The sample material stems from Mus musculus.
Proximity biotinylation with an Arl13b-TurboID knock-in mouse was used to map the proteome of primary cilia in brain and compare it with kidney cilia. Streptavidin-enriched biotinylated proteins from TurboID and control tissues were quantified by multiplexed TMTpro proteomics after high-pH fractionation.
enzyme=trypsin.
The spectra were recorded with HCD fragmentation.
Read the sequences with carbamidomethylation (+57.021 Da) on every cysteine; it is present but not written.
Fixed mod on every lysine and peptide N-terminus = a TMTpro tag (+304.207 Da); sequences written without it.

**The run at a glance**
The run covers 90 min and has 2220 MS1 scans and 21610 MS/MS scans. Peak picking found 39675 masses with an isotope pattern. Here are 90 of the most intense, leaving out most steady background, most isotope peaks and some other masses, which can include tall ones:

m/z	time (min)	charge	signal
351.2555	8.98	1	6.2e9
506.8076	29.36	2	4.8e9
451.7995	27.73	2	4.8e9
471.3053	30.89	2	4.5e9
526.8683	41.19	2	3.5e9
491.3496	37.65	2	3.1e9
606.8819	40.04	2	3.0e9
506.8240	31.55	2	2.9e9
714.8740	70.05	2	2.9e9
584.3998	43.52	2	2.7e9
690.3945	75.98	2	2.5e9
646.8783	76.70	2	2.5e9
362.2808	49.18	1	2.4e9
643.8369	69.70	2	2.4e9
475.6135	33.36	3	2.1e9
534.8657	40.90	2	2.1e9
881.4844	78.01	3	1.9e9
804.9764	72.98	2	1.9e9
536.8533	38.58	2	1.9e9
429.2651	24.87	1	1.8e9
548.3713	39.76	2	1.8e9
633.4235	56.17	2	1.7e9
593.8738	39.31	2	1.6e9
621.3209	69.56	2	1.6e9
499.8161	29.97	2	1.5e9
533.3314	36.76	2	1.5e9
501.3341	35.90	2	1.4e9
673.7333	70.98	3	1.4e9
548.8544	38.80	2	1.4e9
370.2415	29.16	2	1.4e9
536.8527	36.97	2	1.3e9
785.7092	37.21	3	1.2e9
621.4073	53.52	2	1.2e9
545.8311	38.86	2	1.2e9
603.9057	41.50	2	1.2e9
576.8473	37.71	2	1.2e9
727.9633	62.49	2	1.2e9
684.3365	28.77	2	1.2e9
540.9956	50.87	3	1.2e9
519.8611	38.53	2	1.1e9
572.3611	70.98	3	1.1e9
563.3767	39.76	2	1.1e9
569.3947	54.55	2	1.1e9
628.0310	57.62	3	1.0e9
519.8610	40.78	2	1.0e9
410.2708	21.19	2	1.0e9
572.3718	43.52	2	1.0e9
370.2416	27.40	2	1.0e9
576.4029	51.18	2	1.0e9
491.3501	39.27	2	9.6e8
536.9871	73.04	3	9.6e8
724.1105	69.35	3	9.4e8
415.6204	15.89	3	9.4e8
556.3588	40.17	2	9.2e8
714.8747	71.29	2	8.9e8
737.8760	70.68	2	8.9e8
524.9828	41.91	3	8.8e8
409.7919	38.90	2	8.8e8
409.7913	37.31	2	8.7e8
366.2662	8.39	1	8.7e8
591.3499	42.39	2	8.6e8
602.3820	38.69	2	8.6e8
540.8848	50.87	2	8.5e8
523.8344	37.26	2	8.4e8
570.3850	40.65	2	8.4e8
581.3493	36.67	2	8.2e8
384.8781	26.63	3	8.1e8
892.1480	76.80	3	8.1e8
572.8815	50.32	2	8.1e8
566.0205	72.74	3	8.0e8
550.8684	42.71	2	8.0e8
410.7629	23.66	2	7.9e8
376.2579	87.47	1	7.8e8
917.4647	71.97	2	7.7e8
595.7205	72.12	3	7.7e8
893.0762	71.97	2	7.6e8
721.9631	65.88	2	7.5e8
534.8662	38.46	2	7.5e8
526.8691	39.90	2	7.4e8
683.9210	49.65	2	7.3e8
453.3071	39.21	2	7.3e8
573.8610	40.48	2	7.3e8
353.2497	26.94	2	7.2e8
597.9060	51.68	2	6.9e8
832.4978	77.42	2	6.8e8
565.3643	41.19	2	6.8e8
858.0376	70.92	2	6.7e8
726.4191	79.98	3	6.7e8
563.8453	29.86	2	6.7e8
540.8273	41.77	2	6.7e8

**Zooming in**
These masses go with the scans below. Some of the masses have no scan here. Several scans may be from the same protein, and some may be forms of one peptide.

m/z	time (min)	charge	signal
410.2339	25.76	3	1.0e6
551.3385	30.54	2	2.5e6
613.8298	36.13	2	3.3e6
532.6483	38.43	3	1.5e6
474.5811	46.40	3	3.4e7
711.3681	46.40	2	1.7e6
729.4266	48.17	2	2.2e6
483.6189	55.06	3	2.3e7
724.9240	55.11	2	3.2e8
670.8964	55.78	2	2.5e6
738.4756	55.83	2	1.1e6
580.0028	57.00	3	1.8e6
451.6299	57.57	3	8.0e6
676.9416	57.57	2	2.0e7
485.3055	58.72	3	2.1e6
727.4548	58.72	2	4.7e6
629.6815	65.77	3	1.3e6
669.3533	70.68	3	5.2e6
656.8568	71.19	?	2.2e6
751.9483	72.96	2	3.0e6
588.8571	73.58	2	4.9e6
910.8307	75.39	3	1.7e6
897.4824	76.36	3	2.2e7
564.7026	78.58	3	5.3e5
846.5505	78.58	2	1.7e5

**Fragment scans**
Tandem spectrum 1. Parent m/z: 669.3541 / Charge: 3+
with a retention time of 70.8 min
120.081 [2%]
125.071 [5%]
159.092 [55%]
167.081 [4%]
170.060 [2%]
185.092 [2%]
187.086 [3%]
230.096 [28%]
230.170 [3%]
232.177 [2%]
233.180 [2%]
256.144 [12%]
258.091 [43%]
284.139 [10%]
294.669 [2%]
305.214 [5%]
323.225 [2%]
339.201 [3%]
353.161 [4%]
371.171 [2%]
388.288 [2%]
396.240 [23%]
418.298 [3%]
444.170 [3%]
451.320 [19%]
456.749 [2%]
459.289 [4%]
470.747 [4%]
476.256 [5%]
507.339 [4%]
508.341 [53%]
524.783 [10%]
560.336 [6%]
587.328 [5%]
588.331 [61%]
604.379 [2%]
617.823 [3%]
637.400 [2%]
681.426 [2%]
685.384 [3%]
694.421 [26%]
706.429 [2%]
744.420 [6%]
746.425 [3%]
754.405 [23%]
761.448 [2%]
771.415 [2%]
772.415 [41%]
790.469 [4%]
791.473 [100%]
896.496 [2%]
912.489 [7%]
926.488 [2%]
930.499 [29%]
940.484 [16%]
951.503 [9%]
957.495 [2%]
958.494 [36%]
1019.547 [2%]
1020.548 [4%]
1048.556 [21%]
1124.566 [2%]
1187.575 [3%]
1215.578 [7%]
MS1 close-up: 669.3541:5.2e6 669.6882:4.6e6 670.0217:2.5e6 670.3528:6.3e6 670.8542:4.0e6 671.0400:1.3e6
Explained peaks: 451.320 [y(1)], 508.341 [y(2)], 694.421 [y(3)], 791.473 [y(4)], 396.240 [y(4) 2+], 951.503 [y(5)], 476.256 [y(5) 2+], 1048.556 [y(6)], 524.783 [y(6) 2+], 617.823 [y(7) 2+], 459.289 [b(2)], 588.331 [b(3)], 685.384 [b(4)], 772.415 [b(5)], 958.494 [b(6)], 1215.578 [b(8)], 339.201 [y(3)-NH3 2+], 754.405 [b(5)-H2O], 940.484 [b(6)-H2O], 560.336 [a(3)], 744.420 [a(5)], 930.499 [a(6)], 167.081 [internal PS-H2O], 185.092 [internal PS], 230.096 [internal PC-CO], 256.144 [internal WP-CO], 258.091 [internal PC], 284.139 [internal WP], 353.161 [internal PSW-H2O], 371.171 [internal PSW], 444.170 [internal WPC], 159.092 [immonium W], 305.214 [cleaved tag]
Rank 1: PGEPSWPCPWGK
Confidence in the match: 0.99

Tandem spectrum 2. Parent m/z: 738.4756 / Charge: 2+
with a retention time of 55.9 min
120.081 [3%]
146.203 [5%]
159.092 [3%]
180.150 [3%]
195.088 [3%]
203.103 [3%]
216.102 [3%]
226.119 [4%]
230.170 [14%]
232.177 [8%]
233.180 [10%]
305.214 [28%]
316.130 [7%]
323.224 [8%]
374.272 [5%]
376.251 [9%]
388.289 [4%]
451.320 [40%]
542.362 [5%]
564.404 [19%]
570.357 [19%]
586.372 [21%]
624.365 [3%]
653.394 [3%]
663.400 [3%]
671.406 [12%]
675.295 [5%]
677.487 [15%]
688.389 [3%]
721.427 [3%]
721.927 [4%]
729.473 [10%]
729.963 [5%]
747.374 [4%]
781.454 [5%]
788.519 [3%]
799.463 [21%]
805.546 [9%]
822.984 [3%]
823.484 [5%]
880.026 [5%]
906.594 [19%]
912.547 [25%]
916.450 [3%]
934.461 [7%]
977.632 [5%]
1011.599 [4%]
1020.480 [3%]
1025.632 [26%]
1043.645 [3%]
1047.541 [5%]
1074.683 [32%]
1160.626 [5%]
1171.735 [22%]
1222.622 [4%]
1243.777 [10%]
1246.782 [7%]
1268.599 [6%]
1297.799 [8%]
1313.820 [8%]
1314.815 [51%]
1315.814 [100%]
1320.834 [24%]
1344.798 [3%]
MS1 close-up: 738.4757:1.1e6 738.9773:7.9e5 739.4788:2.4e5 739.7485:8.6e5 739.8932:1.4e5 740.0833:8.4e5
Explained peaks: 451.320 [y(1)], 564.404 [y(2)], 677.487 [y(3)], 805.546 [y(4)], 906.594 [y(5)], 977.632 [y(6)], 1074.683 [y(7)], 570.357 [b(3)], 671.406 [b(4)], 799.463 [b(5)], 912.547 [b(6)], 1025.632 [b(7)], 788.519 [y(4)-NH3], 653.394 [b(4)-H2O], 781.454 [b(5)-H2O], 374.272 [a(1)], 542.362 [a(3)], 729.473 [precursor-H2O 2+], 729.963 [precursor-NH3 2+], 305.214 [cleaved tag]
Rank 1: PPATQLLK
Confidence in the match: 0.99

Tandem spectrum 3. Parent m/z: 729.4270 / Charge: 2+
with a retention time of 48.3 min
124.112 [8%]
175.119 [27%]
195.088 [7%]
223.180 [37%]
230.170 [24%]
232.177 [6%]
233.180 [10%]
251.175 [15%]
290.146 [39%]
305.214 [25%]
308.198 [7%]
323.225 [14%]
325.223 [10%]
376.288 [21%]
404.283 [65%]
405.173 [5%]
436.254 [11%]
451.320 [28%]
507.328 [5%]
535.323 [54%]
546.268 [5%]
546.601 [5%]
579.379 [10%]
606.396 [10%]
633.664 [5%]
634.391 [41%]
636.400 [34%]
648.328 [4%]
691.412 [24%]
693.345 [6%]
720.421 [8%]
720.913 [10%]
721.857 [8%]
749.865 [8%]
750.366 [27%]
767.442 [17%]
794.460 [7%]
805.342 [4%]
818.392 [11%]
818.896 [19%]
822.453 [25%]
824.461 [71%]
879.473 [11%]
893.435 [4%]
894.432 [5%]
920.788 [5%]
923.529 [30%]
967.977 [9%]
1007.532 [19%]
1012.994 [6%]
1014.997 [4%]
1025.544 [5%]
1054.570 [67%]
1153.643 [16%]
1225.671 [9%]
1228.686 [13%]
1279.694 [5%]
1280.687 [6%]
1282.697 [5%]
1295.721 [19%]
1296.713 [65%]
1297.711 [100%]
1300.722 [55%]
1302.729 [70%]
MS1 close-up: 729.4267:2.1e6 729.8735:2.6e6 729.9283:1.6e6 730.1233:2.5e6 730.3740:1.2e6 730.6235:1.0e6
Explained peaks: 451.320 [y(1)], 579.379 [y(2)], 636.400 [y(3)], 767.442 [y(4)], 824.461 [y(5)], 923.529 [y(6)], 1054.570 [y(7)], 404.283 [b(1)], 535.323 [b(2)], 634.391 [b(3)], 691.412 [b(4)], 822.453 [b(5)], 879.473 [b(6)], 1007.532 [b(7)], 376.288 [a(1)], 507.328 [a(2)], 606.396 [a(3)], 794.460 [a(5)], 720.421 [precursor-H2O 2+], 720.913 [precursor-NH3 2+], 305.214 [cleaved tag]
Rank 1: VMVGMGQK
Confidence in the match: 0.99

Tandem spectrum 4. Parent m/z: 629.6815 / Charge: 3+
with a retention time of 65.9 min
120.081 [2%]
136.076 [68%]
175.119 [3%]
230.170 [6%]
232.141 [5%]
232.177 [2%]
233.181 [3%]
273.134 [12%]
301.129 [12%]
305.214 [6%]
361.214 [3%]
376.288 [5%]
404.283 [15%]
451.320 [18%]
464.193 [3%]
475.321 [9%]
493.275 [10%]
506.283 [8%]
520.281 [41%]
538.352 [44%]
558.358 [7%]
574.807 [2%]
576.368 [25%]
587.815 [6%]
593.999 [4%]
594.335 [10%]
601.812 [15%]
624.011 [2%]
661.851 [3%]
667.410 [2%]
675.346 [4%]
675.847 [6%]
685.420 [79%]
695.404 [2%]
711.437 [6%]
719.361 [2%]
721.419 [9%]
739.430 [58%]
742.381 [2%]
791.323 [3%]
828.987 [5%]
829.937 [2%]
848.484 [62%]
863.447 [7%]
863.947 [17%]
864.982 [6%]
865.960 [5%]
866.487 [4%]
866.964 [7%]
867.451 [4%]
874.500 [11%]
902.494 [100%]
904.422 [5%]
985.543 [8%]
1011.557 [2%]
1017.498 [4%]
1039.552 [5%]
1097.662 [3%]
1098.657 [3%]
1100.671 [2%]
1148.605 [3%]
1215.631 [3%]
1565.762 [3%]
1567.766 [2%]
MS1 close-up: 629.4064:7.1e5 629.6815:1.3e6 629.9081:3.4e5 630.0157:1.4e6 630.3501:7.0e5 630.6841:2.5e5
Explained peaks: 451.320 [y(1)], 538.352 [y(2)], 685.420 [y(3)], 848.484 [y(4)], 985.543 [y(5)], 493.275 [y(5) 2+], 1148.605 [y(6)], 574.807 [y(6) 2+], 742.381 [y(9) 2+], 404.283 [b(1)], 475.321 [b(2)], 576.368 [b(3)], 739.430 [b(4)], 902.494 [b(5)], 1039.552 [b(6)], 520.281 [b(6) 2+], 601.812 [b(7) 2+], 675.346 [b(8) 2+], 667.410 [y(3)-H2O], 558.358 [b(3)-H2O], 721.419 [b(4)-H2O], 376.288 [a(1)], 711.437 [a(4)], 874.500 [a(5)], 1011.557 [a(6)], 624.011 [precursor-NH3 3+], 273.134 [internal YH-CO], 301.129 [internal YH], 464.193 [internal YYH], 120.081 [immonium F], 136.076 [immonium Y], 305.214 [cleaved tag], 675.847 [b(8) 2+ 13C]
Rank 1: VATYYHYFSK
Confidence in the match: 0.99

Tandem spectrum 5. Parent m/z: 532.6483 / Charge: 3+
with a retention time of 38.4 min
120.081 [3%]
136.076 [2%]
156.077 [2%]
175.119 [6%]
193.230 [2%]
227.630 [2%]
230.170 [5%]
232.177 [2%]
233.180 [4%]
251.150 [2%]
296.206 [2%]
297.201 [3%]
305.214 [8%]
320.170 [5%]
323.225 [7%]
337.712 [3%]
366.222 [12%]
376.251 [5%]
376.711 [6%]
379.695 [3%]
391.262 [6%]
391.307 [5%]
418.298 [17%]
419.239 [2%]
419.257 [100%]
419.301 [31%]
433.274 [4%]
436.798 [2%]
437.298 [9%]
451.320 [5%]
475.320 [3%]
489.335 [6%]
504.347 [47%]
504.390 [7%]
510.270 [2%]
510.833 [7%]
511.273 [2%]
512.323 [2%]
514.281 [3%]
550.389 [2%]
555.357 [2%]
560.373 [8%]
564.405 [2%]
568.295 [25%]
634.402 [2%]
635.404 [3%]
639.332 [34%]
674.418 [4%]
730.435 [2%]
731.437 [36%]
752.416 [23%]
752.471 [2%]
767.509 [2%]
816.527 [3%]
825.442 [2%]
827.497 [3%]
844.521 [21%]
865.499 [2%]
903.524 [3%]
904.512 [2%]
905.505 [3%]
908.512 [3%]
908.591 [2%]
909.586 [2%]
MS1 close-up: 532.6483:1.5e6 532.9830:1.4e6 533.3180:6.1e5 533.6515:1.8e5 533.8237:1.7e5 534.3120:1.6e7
Explained peaks: 175.119 [y(1)], 227.630 [y(4) 2+], 511.273 [y(5)], 568.295 [y(6)], 639.332 [y(7)], 320.170 [y(7) 2+], 752.416 [y(8)], 376.711 [y(8) 2+], 865.499 [y(9)], 376.251 [b(1)], 489.335 [b(2)], 560.373 [b(3)], 674.418 [b(4)], 731.437 [b(5)], 844.521 [b(6)], 510.270 [y(11)-NH3 2+], 827.497 [b(6)-NH3], 816.527 [a(6)], 305.214 [cleaved tag]
Rank 1: ALANGLIAGGHAAR
Confidence in the match: 0.99

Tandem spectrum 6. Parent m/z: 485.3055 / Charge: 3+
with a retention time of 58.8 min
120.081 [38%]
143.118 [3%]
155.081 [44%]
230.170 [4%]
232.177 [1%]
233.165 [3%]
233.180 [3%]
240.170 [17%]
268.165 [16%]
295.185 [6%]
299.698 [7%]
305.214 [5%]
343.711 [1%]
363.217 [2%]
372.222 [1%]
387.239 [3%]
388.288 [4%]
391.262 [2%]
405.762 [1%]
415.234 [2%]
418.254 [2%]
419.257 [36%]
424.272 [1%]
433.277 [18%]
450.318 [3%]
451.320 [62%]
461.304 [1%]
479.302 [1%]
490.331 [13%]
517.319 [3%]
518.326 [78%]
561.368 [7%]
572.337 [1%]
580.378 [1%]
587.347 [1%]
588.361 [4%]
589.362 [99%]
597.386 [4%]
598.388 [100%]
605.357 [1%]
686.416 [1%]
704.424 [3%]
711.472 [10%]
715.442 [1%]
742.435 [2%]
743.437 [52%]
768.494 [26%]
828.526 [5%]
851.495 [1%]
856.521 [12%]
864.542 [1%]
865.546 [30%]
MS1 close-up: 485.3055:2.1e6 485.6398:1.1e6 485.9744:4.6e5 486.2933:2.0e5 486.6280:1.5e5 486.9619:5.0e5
Explained peaks: 451.320 [y(1)], 598.388 [y(2)], 299.698 [y(2) 2+], 711.472 [y(3)], 768.494 [y(4)], 865.546 [y(5)], 433.277 [y(5) 2+], 419.257 [b(1)], 518.326 [b(2)], 589.362 [b(3)], 686.416 [b(4)], 743.437 [b(5)], 856.521 [b(6)], 580.378 [y(2)-H2O], 572.337 [b(3)-NH3], 391.262 [a(1)], 490.331 [a(2)], 561.368 [a(3)], 715.442 [a(5)], 828.526 [a(6)], 479.302 [precursor-H2O 3+], 155.081 [internal PG], 268.165 [internal VAP], 415.234 [internal PGIF], 120.081 [immonium F], 305.214 [cleaved tag]
Rank 1: NVAPGIFK
Confidence in the match: 0.99

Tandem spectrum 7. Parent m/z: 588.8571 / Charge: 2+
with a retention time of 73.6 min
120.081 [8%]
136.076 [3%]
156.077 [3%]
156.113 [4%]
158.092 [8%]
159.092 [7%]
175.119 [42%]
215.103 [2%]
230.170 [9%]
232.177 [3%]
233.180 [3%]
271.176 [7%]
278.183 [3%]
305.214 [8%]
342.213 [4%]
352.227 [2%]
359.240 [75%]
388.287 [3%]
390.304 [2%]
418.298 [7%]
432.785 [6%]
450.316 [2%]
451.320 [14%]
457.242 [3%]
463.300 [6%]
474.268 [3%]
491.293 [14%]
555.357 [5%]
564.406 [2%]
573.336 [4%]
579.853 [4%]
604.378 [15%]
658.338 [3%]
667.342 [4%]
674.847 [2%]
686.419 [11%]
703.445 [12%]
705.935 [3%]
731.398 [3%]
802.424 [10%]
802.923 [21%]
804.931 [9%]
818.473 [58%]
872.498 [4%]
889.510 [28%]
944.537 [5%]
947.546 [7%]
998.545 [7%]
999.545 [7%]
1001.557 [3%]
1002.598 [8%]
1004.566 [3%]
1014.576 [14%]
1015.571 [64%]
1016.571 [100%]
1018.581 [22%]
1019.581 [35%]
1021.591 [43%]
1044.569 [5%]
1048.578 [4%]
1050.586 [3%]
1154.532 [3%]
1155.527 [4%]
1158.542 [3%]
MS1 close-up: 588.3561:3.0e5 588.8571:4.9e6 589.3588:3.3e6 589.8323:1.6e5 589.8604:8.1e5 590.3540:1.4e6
Explained peaks: 175.119 [y(1)], 359.240 [y(3)], 474.268 [y(4)], 573.336 [y(5)], 686.419 [y(6)], 491.293 [b(1)], 604.378 [b(2)], 703.445 [b(3)], 818.473 [b(4)], 889.510 [b(5)], 1002.598 [b(6)], 158.092 [y(1)-NH3], 271.176 [y(2)-NH3], 342.213 [y(3)-NH3], 457.242 [y(4)-NH3], 463.300 [a(1)], 579.853 [precursor-H2O 2+], 159.092 [immonium W], 305.214 [cleaved tag]
Rank 1: WLVDALR
Confidence in the match: 0.99

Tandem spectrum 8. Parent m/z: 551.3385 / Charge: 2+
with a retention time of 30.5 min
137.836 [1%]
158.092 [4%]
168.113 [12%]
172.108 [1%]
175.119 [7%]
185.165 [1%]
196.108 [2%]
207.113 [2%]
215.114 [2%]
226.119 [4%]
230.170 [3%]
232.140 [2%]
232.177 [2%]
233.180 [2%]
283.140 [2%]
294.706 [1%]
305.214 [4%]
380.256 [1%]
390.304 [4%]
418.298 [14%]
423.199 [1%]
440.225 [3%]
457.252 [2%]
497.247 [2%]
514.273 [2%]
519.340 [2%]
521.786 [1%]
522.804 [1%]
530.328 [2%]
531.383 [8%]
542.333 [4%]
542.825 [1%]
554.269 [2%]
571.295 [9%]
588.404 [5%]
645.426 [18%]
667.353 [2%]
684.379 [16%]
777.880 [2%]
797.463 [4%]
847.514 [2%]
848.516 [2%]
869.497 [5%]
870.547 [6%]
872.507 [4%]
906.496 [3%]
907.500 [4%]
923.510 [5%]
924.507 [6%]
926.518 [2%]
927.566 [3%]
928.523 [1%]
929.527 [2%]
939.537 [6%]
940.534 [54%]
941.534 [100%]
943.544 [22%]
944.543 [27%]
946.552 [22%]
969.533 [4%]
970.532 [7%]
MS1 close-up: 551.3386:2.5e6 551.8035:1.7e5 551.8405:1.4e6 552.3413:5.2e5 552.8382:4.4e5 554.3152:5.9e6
Explained peaks: 175.119 [y(1)], 232.140 [y(2)], 457.252 [y(4)], 514.273 [y(5)], 571.295 [y(6)], 684.379 [y(7)], 418.298 [b(1)], 531.383 [b(2)], 588.404 [b(3)], 645.426 [b(4)], 927.566 [b(7)], 158.092 [y(1)-NH3], 215.114 [y(2)-NH3], 440.225 [y(4)-NH3], 497.247 [y(5)-NH3], 554.269 [y(6)-NH3], 667.353 [y(7)-NH3], 390.304 [a(1)], 542.333 [precursor-H2O 2+], 542.825 [precursor-NH3 2+], 283.140 [internal GPQ], 305.214 [cleaved tag]
Rank 1: LLGGPQGR
Confidence in the match: 0.99

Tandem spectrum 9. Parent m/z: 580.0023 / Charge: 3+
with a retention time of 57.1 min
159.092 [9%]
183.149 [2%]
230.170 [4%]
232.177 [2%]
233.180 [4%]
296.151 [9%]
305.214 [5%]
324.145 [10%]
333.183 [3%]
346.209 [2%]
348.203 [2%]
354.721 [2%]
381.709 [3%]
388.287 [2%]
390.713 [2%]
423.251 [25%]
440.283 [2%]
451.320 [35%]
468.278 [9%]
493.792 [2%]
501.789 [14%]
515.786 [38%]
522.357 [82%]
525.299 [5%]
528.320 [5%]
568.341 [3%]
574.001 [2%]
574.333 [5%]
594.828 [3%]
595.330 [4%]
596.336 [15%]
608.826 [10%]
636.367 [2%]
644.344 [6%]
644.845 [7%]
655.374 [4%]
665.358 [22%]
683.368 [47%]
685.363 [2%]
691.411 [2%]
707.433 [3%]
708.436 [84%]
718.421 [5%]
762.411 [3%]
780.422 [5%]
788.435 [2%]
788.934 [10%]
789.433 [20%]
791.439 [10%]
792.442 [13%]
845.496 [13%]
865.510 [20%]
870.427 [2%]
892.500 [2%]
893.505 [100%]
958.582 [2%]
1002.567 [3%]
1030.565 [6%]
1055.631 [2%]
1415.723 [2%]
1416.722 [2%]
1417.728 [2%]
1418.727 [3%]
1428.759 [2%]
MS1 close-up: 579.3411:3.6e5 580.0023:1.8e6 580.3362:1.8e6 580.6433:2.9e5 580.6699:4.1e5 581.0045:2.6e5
Explained peaks: 451.320 [y(1)], 522.357 [y(2)], 708.436 [y(3)], 354.721 [y(3) 2+], 845.496 [y(4)], 423.251 [y(4) 2+], 958.582 [y(5)], 1055.631 [y(6)], 528.320 [y(6) 2+], 468.278 [b(1)], 525.299 [b(2)], 596.336 [b(3)], 683.368 [b(4)], 780.422 [b(5)], 893.505 [b(6)], 1030.565 [b(7)], 515.786 [b(7) 2+], 608.826 [b(8) 2+], 644.344 [b(9) 2+], 691.411 [y(3)-NH3], 346.209 [y(3)-NH3 2+], 665.358 [b(4)-H2O], 762.411 [b(5)-H2O], 440.283 [a(1)], 568.341 [a(3)], 655.374 [a(4)], 865.510 [a(6)], 1002.567 [a(7)], 574.001 [precursor-H2O 3+], 574.333 [precursor-NH3 3+], 296.151 [internal HW-CO], 324.145 [internal HW], 348.203 [internal PLH], 159.092 [immonium W], 305.214 [cleaved tag], 644.845 [b(9) 2+ 13C]
Rank 1: YGASPLHWAK
Confidence in the match: 0.99

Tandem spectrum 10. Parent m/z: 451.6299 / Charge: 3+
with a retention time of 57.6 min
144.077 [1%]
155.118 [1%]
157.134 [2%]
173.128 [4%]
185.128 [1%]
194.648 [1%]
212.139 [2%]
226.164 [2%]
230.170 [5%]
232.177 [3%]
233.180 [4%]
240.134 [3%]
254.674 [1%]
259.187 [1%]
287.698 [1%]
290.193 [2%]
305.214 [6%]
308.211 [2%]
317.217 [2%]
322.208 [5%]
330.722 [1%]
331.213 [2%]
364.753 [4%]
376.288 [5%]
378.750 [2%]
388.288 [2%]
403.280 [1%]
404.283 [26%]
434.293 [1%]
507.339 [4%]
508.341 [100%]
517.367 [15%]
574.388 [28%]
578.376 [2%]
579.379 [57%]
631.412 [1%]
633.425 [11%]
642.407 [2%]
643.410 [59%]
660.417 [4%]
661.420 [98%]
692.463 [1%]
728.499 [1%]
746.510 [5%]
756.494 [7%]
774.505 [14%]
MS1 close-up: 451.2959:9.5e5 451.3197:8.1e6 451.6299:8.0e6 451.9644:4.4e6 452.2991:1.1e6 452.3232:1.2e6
Explained peaks: 226.164 [y(1) 2+], 508.341 [y(2)], 254.674 [y(2) 2+], 579.379 [y(3)], 290.193 [y(3) 2+], 692.463 [y(4)], 404.283 [b(1)], 517.367 [b(2)], 574.388 [b(3)], 661.420 [b(4)], 774.505 [b(5)], 434.293 [y(1)-NH3], 643.410 [b(4)-H2O], 756.494 [b(5)-H2O], 376.288 [a(1)], 633.425 [a(4)], 746.510 [a(5)], 157.134 [internal IA-CO], 185.128 [internal IA], 305.214 [cleaved tag]
Rank 1: VLGSIAGK
Confidence in the match: 0.99

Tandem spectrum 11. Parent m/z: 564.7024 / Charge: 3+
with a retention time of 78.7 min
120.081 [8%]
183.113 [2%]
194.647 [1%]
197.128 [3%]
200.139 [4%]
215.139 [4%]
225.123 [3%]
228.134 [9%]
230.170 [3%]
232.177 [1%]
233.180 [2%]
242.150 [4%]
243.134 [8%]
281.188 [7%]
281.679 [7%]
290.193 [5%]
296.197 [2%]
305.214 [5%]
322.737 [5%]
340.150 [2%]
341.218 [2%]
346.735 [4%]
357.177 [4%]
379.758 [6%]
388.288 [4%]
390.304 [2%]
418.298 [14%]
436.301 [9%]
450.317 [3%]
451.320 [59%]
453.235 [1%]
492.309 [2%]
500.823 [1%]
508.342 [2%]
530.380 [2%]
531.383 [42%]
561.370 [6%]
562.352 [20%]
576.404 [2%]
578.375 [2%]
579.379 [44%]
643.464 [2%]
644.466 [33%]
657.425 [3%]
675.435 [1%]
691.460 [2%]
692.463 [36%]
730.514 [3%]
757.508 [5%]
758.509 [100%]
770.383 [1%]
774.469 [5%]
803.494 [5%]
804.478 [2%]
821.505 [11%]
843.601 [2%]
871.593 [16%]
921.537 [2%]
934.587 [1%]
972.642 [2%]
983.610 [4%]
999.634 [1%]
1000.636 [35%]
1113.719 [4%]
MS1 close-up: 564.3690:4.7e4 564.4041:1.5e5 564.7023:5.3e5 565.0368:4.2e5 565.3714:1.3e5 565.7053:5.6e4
Explained peaks: 451.320 [y(1)], 579.379 [y(2)], 290.193 [y(2) 2+], 692.463 [y(3)], 346.735 [y(3) 2+], 821.505 [y(4)], 934.587 [y(5)], 418.298 [b(1)], 531.383 [b(2)], 644.466 [b(3)], 758.509 [b(4)], 871.593 [b(5)], 1000.636 [b(6)], 1113.719 [b(7)], 561.370 [y(2)-H2O], 562.352 [y(2)-NH3], 281.679 [y(2)-NH3 2+], 675.435 [y(3)-NH3], 803.494 [y(4)-H2O], 804.478 [y(4)-NH3], 983.610 [b(6)-NH3], 390.304 [a(1)], 730.514 [a(4)], 843.601 [a(5)], 972.642 [a(6)], 200.139 [internal LN-CO], 215.139 [internal LE-CO], 225.123 [internal LE-H2O], 228.134 [internal LN], 242.150 [internal LQ], 243.134 [internal LE], 341.218 [internal LLN], 357.177 [internal NLE], 305.214 [cleaved tag]
Rank 1: LLLNLELQK
Confidence in the match: 0.99

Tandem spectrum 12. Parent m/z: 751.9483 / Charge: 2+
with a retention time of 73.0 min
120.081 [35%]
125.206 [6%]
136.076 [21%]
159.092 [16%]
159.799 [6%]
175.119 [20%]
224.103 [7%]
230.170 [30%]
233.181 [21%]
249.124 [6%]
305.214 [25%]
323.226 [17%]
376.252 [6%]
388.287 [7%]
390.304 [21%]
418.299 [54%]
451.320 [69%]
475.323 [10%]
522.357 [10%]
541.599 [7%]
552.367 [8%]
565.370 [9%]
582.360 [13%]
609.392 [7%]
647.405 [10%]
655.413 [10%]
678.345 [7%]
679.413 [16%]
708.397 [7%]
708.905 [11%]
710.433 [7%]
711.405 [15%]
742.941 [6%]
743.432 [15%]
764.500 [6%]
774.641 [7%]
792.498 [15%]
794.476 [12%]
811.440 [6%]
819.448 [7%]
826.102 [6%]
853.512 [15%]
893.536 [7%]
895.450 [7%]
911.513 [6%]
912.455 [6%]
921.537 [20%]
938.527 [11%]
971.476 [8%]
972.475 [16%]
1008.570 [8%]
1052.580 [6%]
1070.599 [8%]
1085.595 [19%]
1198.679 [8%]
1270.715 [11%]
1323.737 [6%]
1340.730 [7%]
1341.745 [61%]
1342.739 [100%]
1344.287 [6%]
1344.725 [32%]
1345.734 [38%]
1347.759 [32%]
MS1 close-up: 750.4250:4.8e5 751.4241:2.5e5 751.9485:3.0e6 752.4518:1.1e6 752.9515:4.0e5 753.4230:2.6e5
Explained peaks: 451.320 [y(1)], 711.405 [y(3)], 938.527 [y(5)], 1085.595 [y(6)], 418.299 [b(1)], 565.370 [b(2)], 679.413 [b(3)], 792.498 [b(4)], 1052.580 [b(6)], 390.304 [a(1)], 764.500 [a(4)], 742.941 [precursor-H2O 2+], 743.432 [precursor-NH3 2+], 120.081 [immonium F], 305.214 [cleaved tag]
Rank 1: IFNLMEK
Confidence in the match: 0.60
Other candidates: IFNLEMK, 0.20
These differ by one swap of neighbours.

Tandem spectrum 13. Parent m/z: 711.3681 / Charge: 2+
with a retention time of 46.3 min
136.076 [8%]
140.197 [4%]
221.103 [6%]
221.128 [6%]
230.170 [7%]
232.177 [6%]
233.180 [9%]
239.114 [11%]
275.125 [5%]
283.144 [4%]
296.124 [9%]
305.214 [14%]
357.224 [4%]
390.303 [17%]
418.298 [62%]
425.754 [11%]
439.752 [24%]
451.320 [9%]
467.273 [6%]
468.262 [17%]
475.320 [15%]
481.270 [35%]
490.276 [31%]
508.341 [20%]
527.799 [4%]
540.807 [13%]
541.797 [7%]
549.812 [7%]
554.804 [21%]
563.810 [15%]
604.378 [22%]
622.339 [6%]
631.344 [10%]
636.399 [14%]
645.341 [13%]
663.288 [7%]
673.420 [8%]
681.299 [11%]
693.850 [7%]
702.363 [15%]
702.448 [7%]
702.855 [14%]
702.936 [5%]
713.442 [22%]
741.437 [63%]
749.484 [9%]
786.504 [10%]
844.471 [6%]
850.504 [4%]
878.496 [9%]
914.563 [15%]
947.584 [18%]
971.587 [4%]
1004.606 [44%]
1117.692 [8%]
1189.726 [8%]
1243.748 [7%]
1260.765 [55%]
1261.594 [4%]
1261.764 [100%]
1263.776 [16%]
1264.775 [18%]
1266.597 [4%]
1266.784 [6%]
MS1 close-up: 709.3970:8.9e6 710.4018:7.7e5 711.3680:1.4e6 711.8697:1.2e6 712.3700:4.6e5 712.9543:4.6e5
Explained peaks: 296.124 [y(2)], 681.299 [y(5)], 418.298 [b(1)], 604.378 [b(2)], 741.437 [b(3)], 878.496 [b(4)], 439.752 [b(4) 2+], 490.276 [b(5) 2+], 563.810 [b(6) 2+], 645.341 [b(7) 2+], 663.288 [y(5)-H2O], 481.270 [b(5)-H2O 2+], 554.804 [b(6)-H2O 2+], 390.303 [a(1)], 713.442 [a(3)], 850.504 [a(4)], 702.363 [precursor-H2O 2+], 702.855 [precursor-NH3 2+], 221.103 [internal HT-H2O], 239.114 [internal HT], 275.125 [internal HH], 136.076 [immonium Y], 305.214 [cleaved tag]
Rank 1: IWHHTFYN
Confidence in the match: 0.99

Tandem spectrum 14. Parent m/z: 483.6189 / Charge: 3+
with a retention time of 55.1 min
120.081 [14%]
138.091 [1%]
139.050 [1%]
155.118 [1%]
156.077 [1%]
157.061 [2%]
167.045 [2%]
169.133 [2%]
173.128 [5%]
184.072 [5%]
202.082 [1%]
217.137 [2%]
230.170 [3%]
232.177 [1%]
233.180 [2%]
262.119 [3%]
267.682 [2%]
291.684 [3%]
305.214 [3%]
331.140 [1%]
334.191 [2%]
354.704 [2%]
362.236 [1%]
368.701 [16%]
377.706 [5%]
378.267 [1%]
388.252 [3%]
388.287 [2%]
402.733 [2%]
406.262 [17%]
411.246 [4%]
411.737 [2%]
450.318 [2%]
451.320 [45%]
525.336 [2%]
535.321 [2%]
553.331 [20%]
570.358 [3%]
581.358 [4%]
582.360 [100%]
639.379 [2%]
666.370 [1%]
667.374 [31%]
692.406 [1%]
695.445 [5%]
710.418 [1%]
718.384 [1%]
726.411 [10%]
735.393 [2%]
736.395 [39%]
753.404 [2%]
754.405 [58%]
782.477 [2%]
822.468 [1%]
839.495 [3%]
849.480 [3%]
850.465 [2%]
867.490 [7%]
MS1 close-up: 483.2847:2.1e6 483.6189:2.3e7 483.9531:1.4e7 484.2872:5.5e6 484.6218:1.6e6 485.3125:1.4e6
Explained peaks: 451.320 [y(1)], 582.360 [y(2)], 291.684 [y(2) 2+], 695.445 [y(3)], 782.477 [y(4)], 406.262 [b(1)], 553.331 [b(2)], 667.374 [b(3)], 754.405 [b(4)], 867.490 [b(5)], 535.321 [b(2)-H2O], 736.395 [b(4)-H2O], 849.480 [b(5)-H2O], 850.465 [b(5)-NH3], 378.267 [a(1)], 525.336 [a(2)], 639.379 [a(3)], 726.411 [a(4)], 839.495 [a(5)], 184.072 [internal NS-H2O], 202.082 [internal NS], 262.119 [internal FN], 120.081 [immonium F], 305.214 [cleaved tag]
Rank 1: TFNSIMK
Confidence in the match: 0.99

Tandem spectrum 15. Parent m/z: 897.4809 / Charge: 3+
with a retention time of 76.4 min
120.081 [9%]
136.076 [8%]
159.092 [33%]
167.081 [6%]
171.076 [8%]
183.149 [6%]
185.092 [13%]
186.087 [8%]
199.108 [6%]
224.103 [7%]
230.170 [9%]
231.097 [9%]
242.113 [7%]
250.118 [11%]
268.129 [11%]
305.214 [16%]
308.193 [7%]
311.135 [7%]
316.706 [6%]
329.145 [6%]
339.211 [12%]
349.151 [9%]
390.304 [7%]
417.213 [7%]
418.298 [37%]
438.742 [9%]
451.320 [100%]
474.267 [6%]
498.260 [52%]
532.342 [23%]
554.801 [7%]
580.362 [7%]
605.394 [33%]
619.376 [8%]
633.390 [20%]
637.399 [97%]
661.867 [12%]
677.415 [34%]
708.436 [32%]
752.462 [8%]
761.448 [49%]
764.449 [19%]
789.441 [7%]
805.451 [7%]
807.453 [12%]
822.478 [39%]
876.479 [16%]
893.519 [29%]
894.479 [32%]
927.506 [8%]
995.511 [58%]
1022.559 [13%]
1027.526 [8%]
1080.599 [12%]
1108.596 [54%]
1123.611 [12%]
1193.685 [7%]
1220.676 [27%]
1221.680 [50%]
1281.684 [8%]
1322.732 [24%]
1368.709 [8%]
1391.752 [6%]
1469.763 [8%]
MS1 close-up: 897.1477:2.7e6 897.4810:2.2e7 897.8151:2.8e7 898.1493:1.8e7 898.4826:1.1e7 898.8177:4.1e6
Explained peaks: 451.320 [y(1)], 580.362 [y(2)], 677.415 [y(3)], 339.211 [y(3) 2+], 995.511 [y(6)], 498.260 [y(6) 2+], 1108.596 [y(7)], 554.801 [y(7) 2+], 761.448 [b(4)], 305.214 [cleaved tag]
Rank 1: NVSRQTSRQMSLCGTPEK at M+3
Confidence in the match: 0.45

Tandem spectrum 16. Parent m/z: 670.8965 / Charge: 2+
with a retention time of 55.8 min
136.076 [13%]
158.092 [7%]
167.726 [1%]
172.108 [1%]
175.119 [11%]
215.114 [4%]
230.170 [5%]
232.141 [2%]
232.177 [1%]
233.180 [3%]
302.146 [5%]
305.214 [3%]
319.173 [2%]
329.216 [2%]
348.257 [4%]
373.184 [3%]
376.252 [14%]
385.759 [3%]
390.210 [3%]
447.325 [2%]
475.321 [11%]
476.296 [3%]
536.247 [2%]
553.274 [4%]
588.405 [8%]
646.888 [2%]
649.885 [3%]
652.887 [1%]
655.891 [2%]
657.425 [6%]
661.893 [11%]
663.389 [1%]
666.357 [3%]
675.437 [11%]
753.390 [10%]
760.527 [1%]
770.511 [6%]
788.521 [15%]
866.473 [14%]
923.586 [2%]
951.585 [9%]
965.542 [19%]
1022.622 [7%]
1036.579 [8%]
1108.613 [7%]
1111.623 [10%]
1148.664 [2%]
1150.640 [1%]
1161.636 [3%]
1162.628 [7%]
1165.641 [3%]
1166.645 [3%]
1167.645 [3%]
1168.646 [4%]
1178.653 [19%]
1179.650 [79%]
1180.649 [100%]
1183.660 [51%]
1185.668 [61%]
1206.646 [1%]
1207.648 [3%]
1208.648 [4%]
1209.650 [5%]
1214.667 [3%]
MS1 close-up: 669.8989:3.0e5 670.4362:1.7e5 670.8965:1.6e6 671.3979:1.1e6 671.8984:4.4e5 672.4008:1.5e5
Explained peaks: 175.119 [y(1)], 232.141 [y(2)], 319.173 [y(3)], 390.210 [y(4)], 553.274 [y(5)], 666.357 [y(6)], 753.390 [y(7)], 866.473 [y(8)], 965.542 [y(9)], 376.252 [b(1)], 475.321 [b(2)], 588.405 [b(3)], 675.437 [b(4)], 788.521 [b(5)], 951.585 [b(6)], 1022.622 [b(7)], 158.092 [y(1)-NH3], 215.114 [y(2)-NH3], 302.146 [y(3)-NH3], 373.184 [y(4)-NH3], 536.247 [y(5)-NH3], 657.425 [b(4)-H2O], 770.511 [b(5)-H2O], 1148.664 [b(9)-H2O], 348.257 [a(1)], 447.325 [a(2)], 760.527 [a(5)], 923.586 [a(6)], 661.893 [precursor-H2O 2+], 136.076 [immonium Y], 305.214 [cleaved tag]
Rank 1: AVLSLYASGR
Confidence in the match: 0.99

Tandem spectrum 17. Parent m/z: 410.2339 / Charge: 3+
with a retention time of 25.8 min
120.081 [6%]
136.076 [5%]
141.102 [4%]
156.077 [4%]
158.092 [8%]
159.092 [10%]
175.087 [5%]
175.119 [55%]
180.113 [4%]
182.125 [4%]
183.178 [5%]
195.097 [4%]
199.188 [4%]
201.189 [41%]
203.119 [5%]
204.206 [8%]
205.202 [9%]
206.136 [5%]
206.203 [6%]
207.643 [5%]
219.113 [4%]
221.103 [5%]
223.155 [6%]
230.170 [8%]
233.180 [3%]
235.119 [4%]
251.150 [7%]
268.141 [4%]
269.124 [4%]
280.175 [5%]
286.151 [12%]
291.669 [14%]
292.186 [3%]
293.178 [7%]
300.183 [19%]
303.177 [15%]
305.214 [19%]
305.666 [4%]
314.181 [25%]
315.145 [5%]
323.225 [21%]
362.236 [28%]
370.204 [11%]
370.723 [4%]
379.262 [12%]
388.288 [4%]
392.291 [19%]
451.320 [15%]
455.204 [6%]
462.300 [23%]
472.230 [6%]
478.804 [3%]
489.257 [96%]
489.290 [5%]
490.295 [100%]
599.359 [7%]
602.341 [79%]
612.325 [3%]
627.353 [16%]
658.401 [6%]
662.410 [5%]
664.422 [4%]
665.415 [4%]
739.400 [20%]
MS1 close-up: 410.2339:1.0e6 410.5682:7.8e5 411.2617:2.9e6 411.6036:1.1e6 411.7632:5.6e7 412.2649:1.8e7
Explained peaks: 175.119 [y(1)], 303.177 [y(2)], 489.257 [y(3)], 602.341 [y(4)], 739.400 [y(5)], 370.204 [y(5) 2+], 362.236 [b(1)], 490.295 [b(2)], 627.353 [b(3)], 314.181 [b(3) 2+], 370.723 [b(4) 2+], 158.092 [y(1)-NH3], 286.151 [y(2)-NH3], 472.230 [y(3)-NH3], 305.666 [b(3)-NH3 2+], 462.300 [a(2)], 599.359 [a(3)], 223.155 [internal HL-CO], 251.150 [internal HL], 315.145 [internal WQ], 159.092 [immonium W], 305.214 [cleaved tag]
Rank 1: GQHLWQR
Confidence in the match: 0.99

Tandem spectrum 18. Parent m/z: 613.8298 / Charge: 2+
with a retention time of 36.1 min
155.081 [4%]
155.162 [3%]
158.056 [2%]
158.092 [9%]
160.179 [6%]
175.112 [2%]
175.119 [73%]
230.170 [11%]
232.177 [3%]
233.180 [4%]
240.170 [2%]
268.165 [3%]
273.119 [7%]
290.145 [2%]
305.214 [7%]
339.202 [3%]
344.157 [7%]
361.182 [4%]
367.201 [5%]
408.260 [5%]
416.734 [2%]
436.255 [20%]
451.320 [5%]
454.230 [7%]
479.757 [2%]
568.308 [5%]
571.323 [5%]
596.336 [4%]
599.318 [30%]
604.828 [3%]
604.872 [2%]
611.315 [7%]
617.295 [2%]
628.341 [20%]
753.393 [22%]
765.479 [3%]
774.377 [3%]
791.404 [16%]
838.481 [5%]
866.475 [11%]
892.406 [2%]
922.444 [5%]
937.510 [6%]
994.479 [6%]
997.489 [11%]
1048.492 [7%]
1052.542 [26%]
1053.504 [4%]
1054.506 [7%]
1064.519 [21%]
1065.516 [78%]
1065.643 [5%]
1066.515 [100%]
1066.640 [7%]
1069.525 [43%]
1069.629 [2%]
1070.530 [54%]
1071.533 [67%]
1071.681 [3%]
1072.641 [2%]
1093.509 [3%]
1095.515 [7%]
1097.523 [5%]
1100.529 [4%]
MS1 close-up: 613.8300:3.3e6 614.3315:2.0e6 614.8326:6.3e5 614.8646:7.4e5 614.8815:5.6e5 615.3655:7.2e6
Explained peaks: 175.119 [y(1)], 290.145 [y(2)], 361.182 [y(3)], 628.341 [y(6)], 791.404 [y(7)], 436.255 [b(1)], 599.318 [b(2)], 753.393 [b(4)], 866.475 [b(5)], 937.510 [b(6)], 1052.542 [b(7)], 158.092 [y(1)-NH3], 273.119 [y(2)-NH3], 344.157 [y(3)-NH3], 611.315 [y(6)-NH3], 774.377 [y(7)-NH3], 408.260 [a(1)], 571.323 [a(2)], 838.481 [a(5)], 604.828 [precursor-H2O 2+], 268.165 [internal PGI], 339.202 [internal PGIA], 454.230 [internal PGIAD], 305.214 [cleaved tag]
Rank 1: MYPGIADR
Confidence in the match: 0.50
Other candidates: MYPGLADR, 0.50
These differ only by I and L, which have the same mass.

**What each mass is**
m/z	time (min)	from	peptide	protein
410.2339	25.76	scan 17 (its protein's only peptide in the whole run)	GQHLWQR	Grm5 (rests on one peptide)
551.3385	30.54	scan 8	LLGGPQGR	Cars1
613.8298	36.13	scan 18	MYPGIADR (I or L uncertain)	Actg1 (or a close relative)
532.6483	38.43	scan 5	ALANGLIAGGHAAR	Sptbn2
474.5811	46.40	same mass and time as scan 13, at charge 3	IWHHTFYN	Actg1 (or a close relative)
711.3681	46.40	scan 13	IWHHTFYN	Actg1 (or a close relative)
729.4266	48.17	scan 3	VMVGMGQK	Actg1 (or a close relative)
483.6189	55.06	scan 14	TFNSIMK	Actg1 (or a close relative)
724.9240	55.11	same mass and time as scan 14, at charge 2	TFNSIMK	Actg1 (or a close relative)
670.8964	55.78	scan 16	AVLSLYASGR	Actg1 (or a close relative)
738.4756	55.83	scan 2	PPATQLLK	Cars1
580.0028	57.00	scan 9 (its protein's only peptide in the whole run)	YGASPLHWAK	Pla2g6 (rests on one peptide)
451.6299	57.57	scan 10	VLGSIAGK	Itpr1
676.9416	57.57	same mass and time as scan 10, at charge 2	VLGSIAGK	Itpr1
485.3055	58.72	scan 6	NVAPGIFK	Usp24
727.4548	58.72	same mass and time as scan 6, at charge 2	NVAPGIFK	Usp24
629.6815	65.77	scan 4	VATYYHYFSK	Sptbn2
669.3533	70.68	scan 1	PGEPSWPCPWGK	Cars1
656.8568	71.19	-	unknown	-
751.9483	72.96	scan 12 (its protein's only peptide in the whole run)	IFNLMEK (uncertain)	Rgs4, if the peptide is right (rests on one peptide)
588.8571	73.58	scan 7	WLVDALR	Sptbn2
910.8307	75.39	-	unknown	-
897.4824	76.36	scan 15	NVSRQTSRQMSLCGTPEK at M+3 (only a guess)	Usp24, if the peptide is right
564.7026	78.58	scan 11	LLLNLELQK	Sptbn2
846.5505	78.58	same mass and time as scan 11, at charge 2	LLLNLELQK	Sptbn2

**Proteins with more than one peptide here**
- Scans 1, 2 and 8: 3 peptides of Cysteine--tRNA ligase, cytoplasmic (Cars1, Q9ER72). These scans cover residues 76-83, 203-210 and 411-422 of its 831 residues.
- Scans 3, 13, 14, 16 and 18: 5 peptides of Actin, cytoplasmic 2 (Actg1, P63260). These scans cover residues 43-50, 85-92, 138-147, 278-284 and 305-312 of its 375 residues. Each could also come from a close relative.
- Scans 4, 5, 7 and 11: 4 peptides of Spectrin beta chain (Sptbn2, Q68FG2). These scans cover residues 273-282, 527-535, 762-768 and 1756-1769 of its 2388 residues.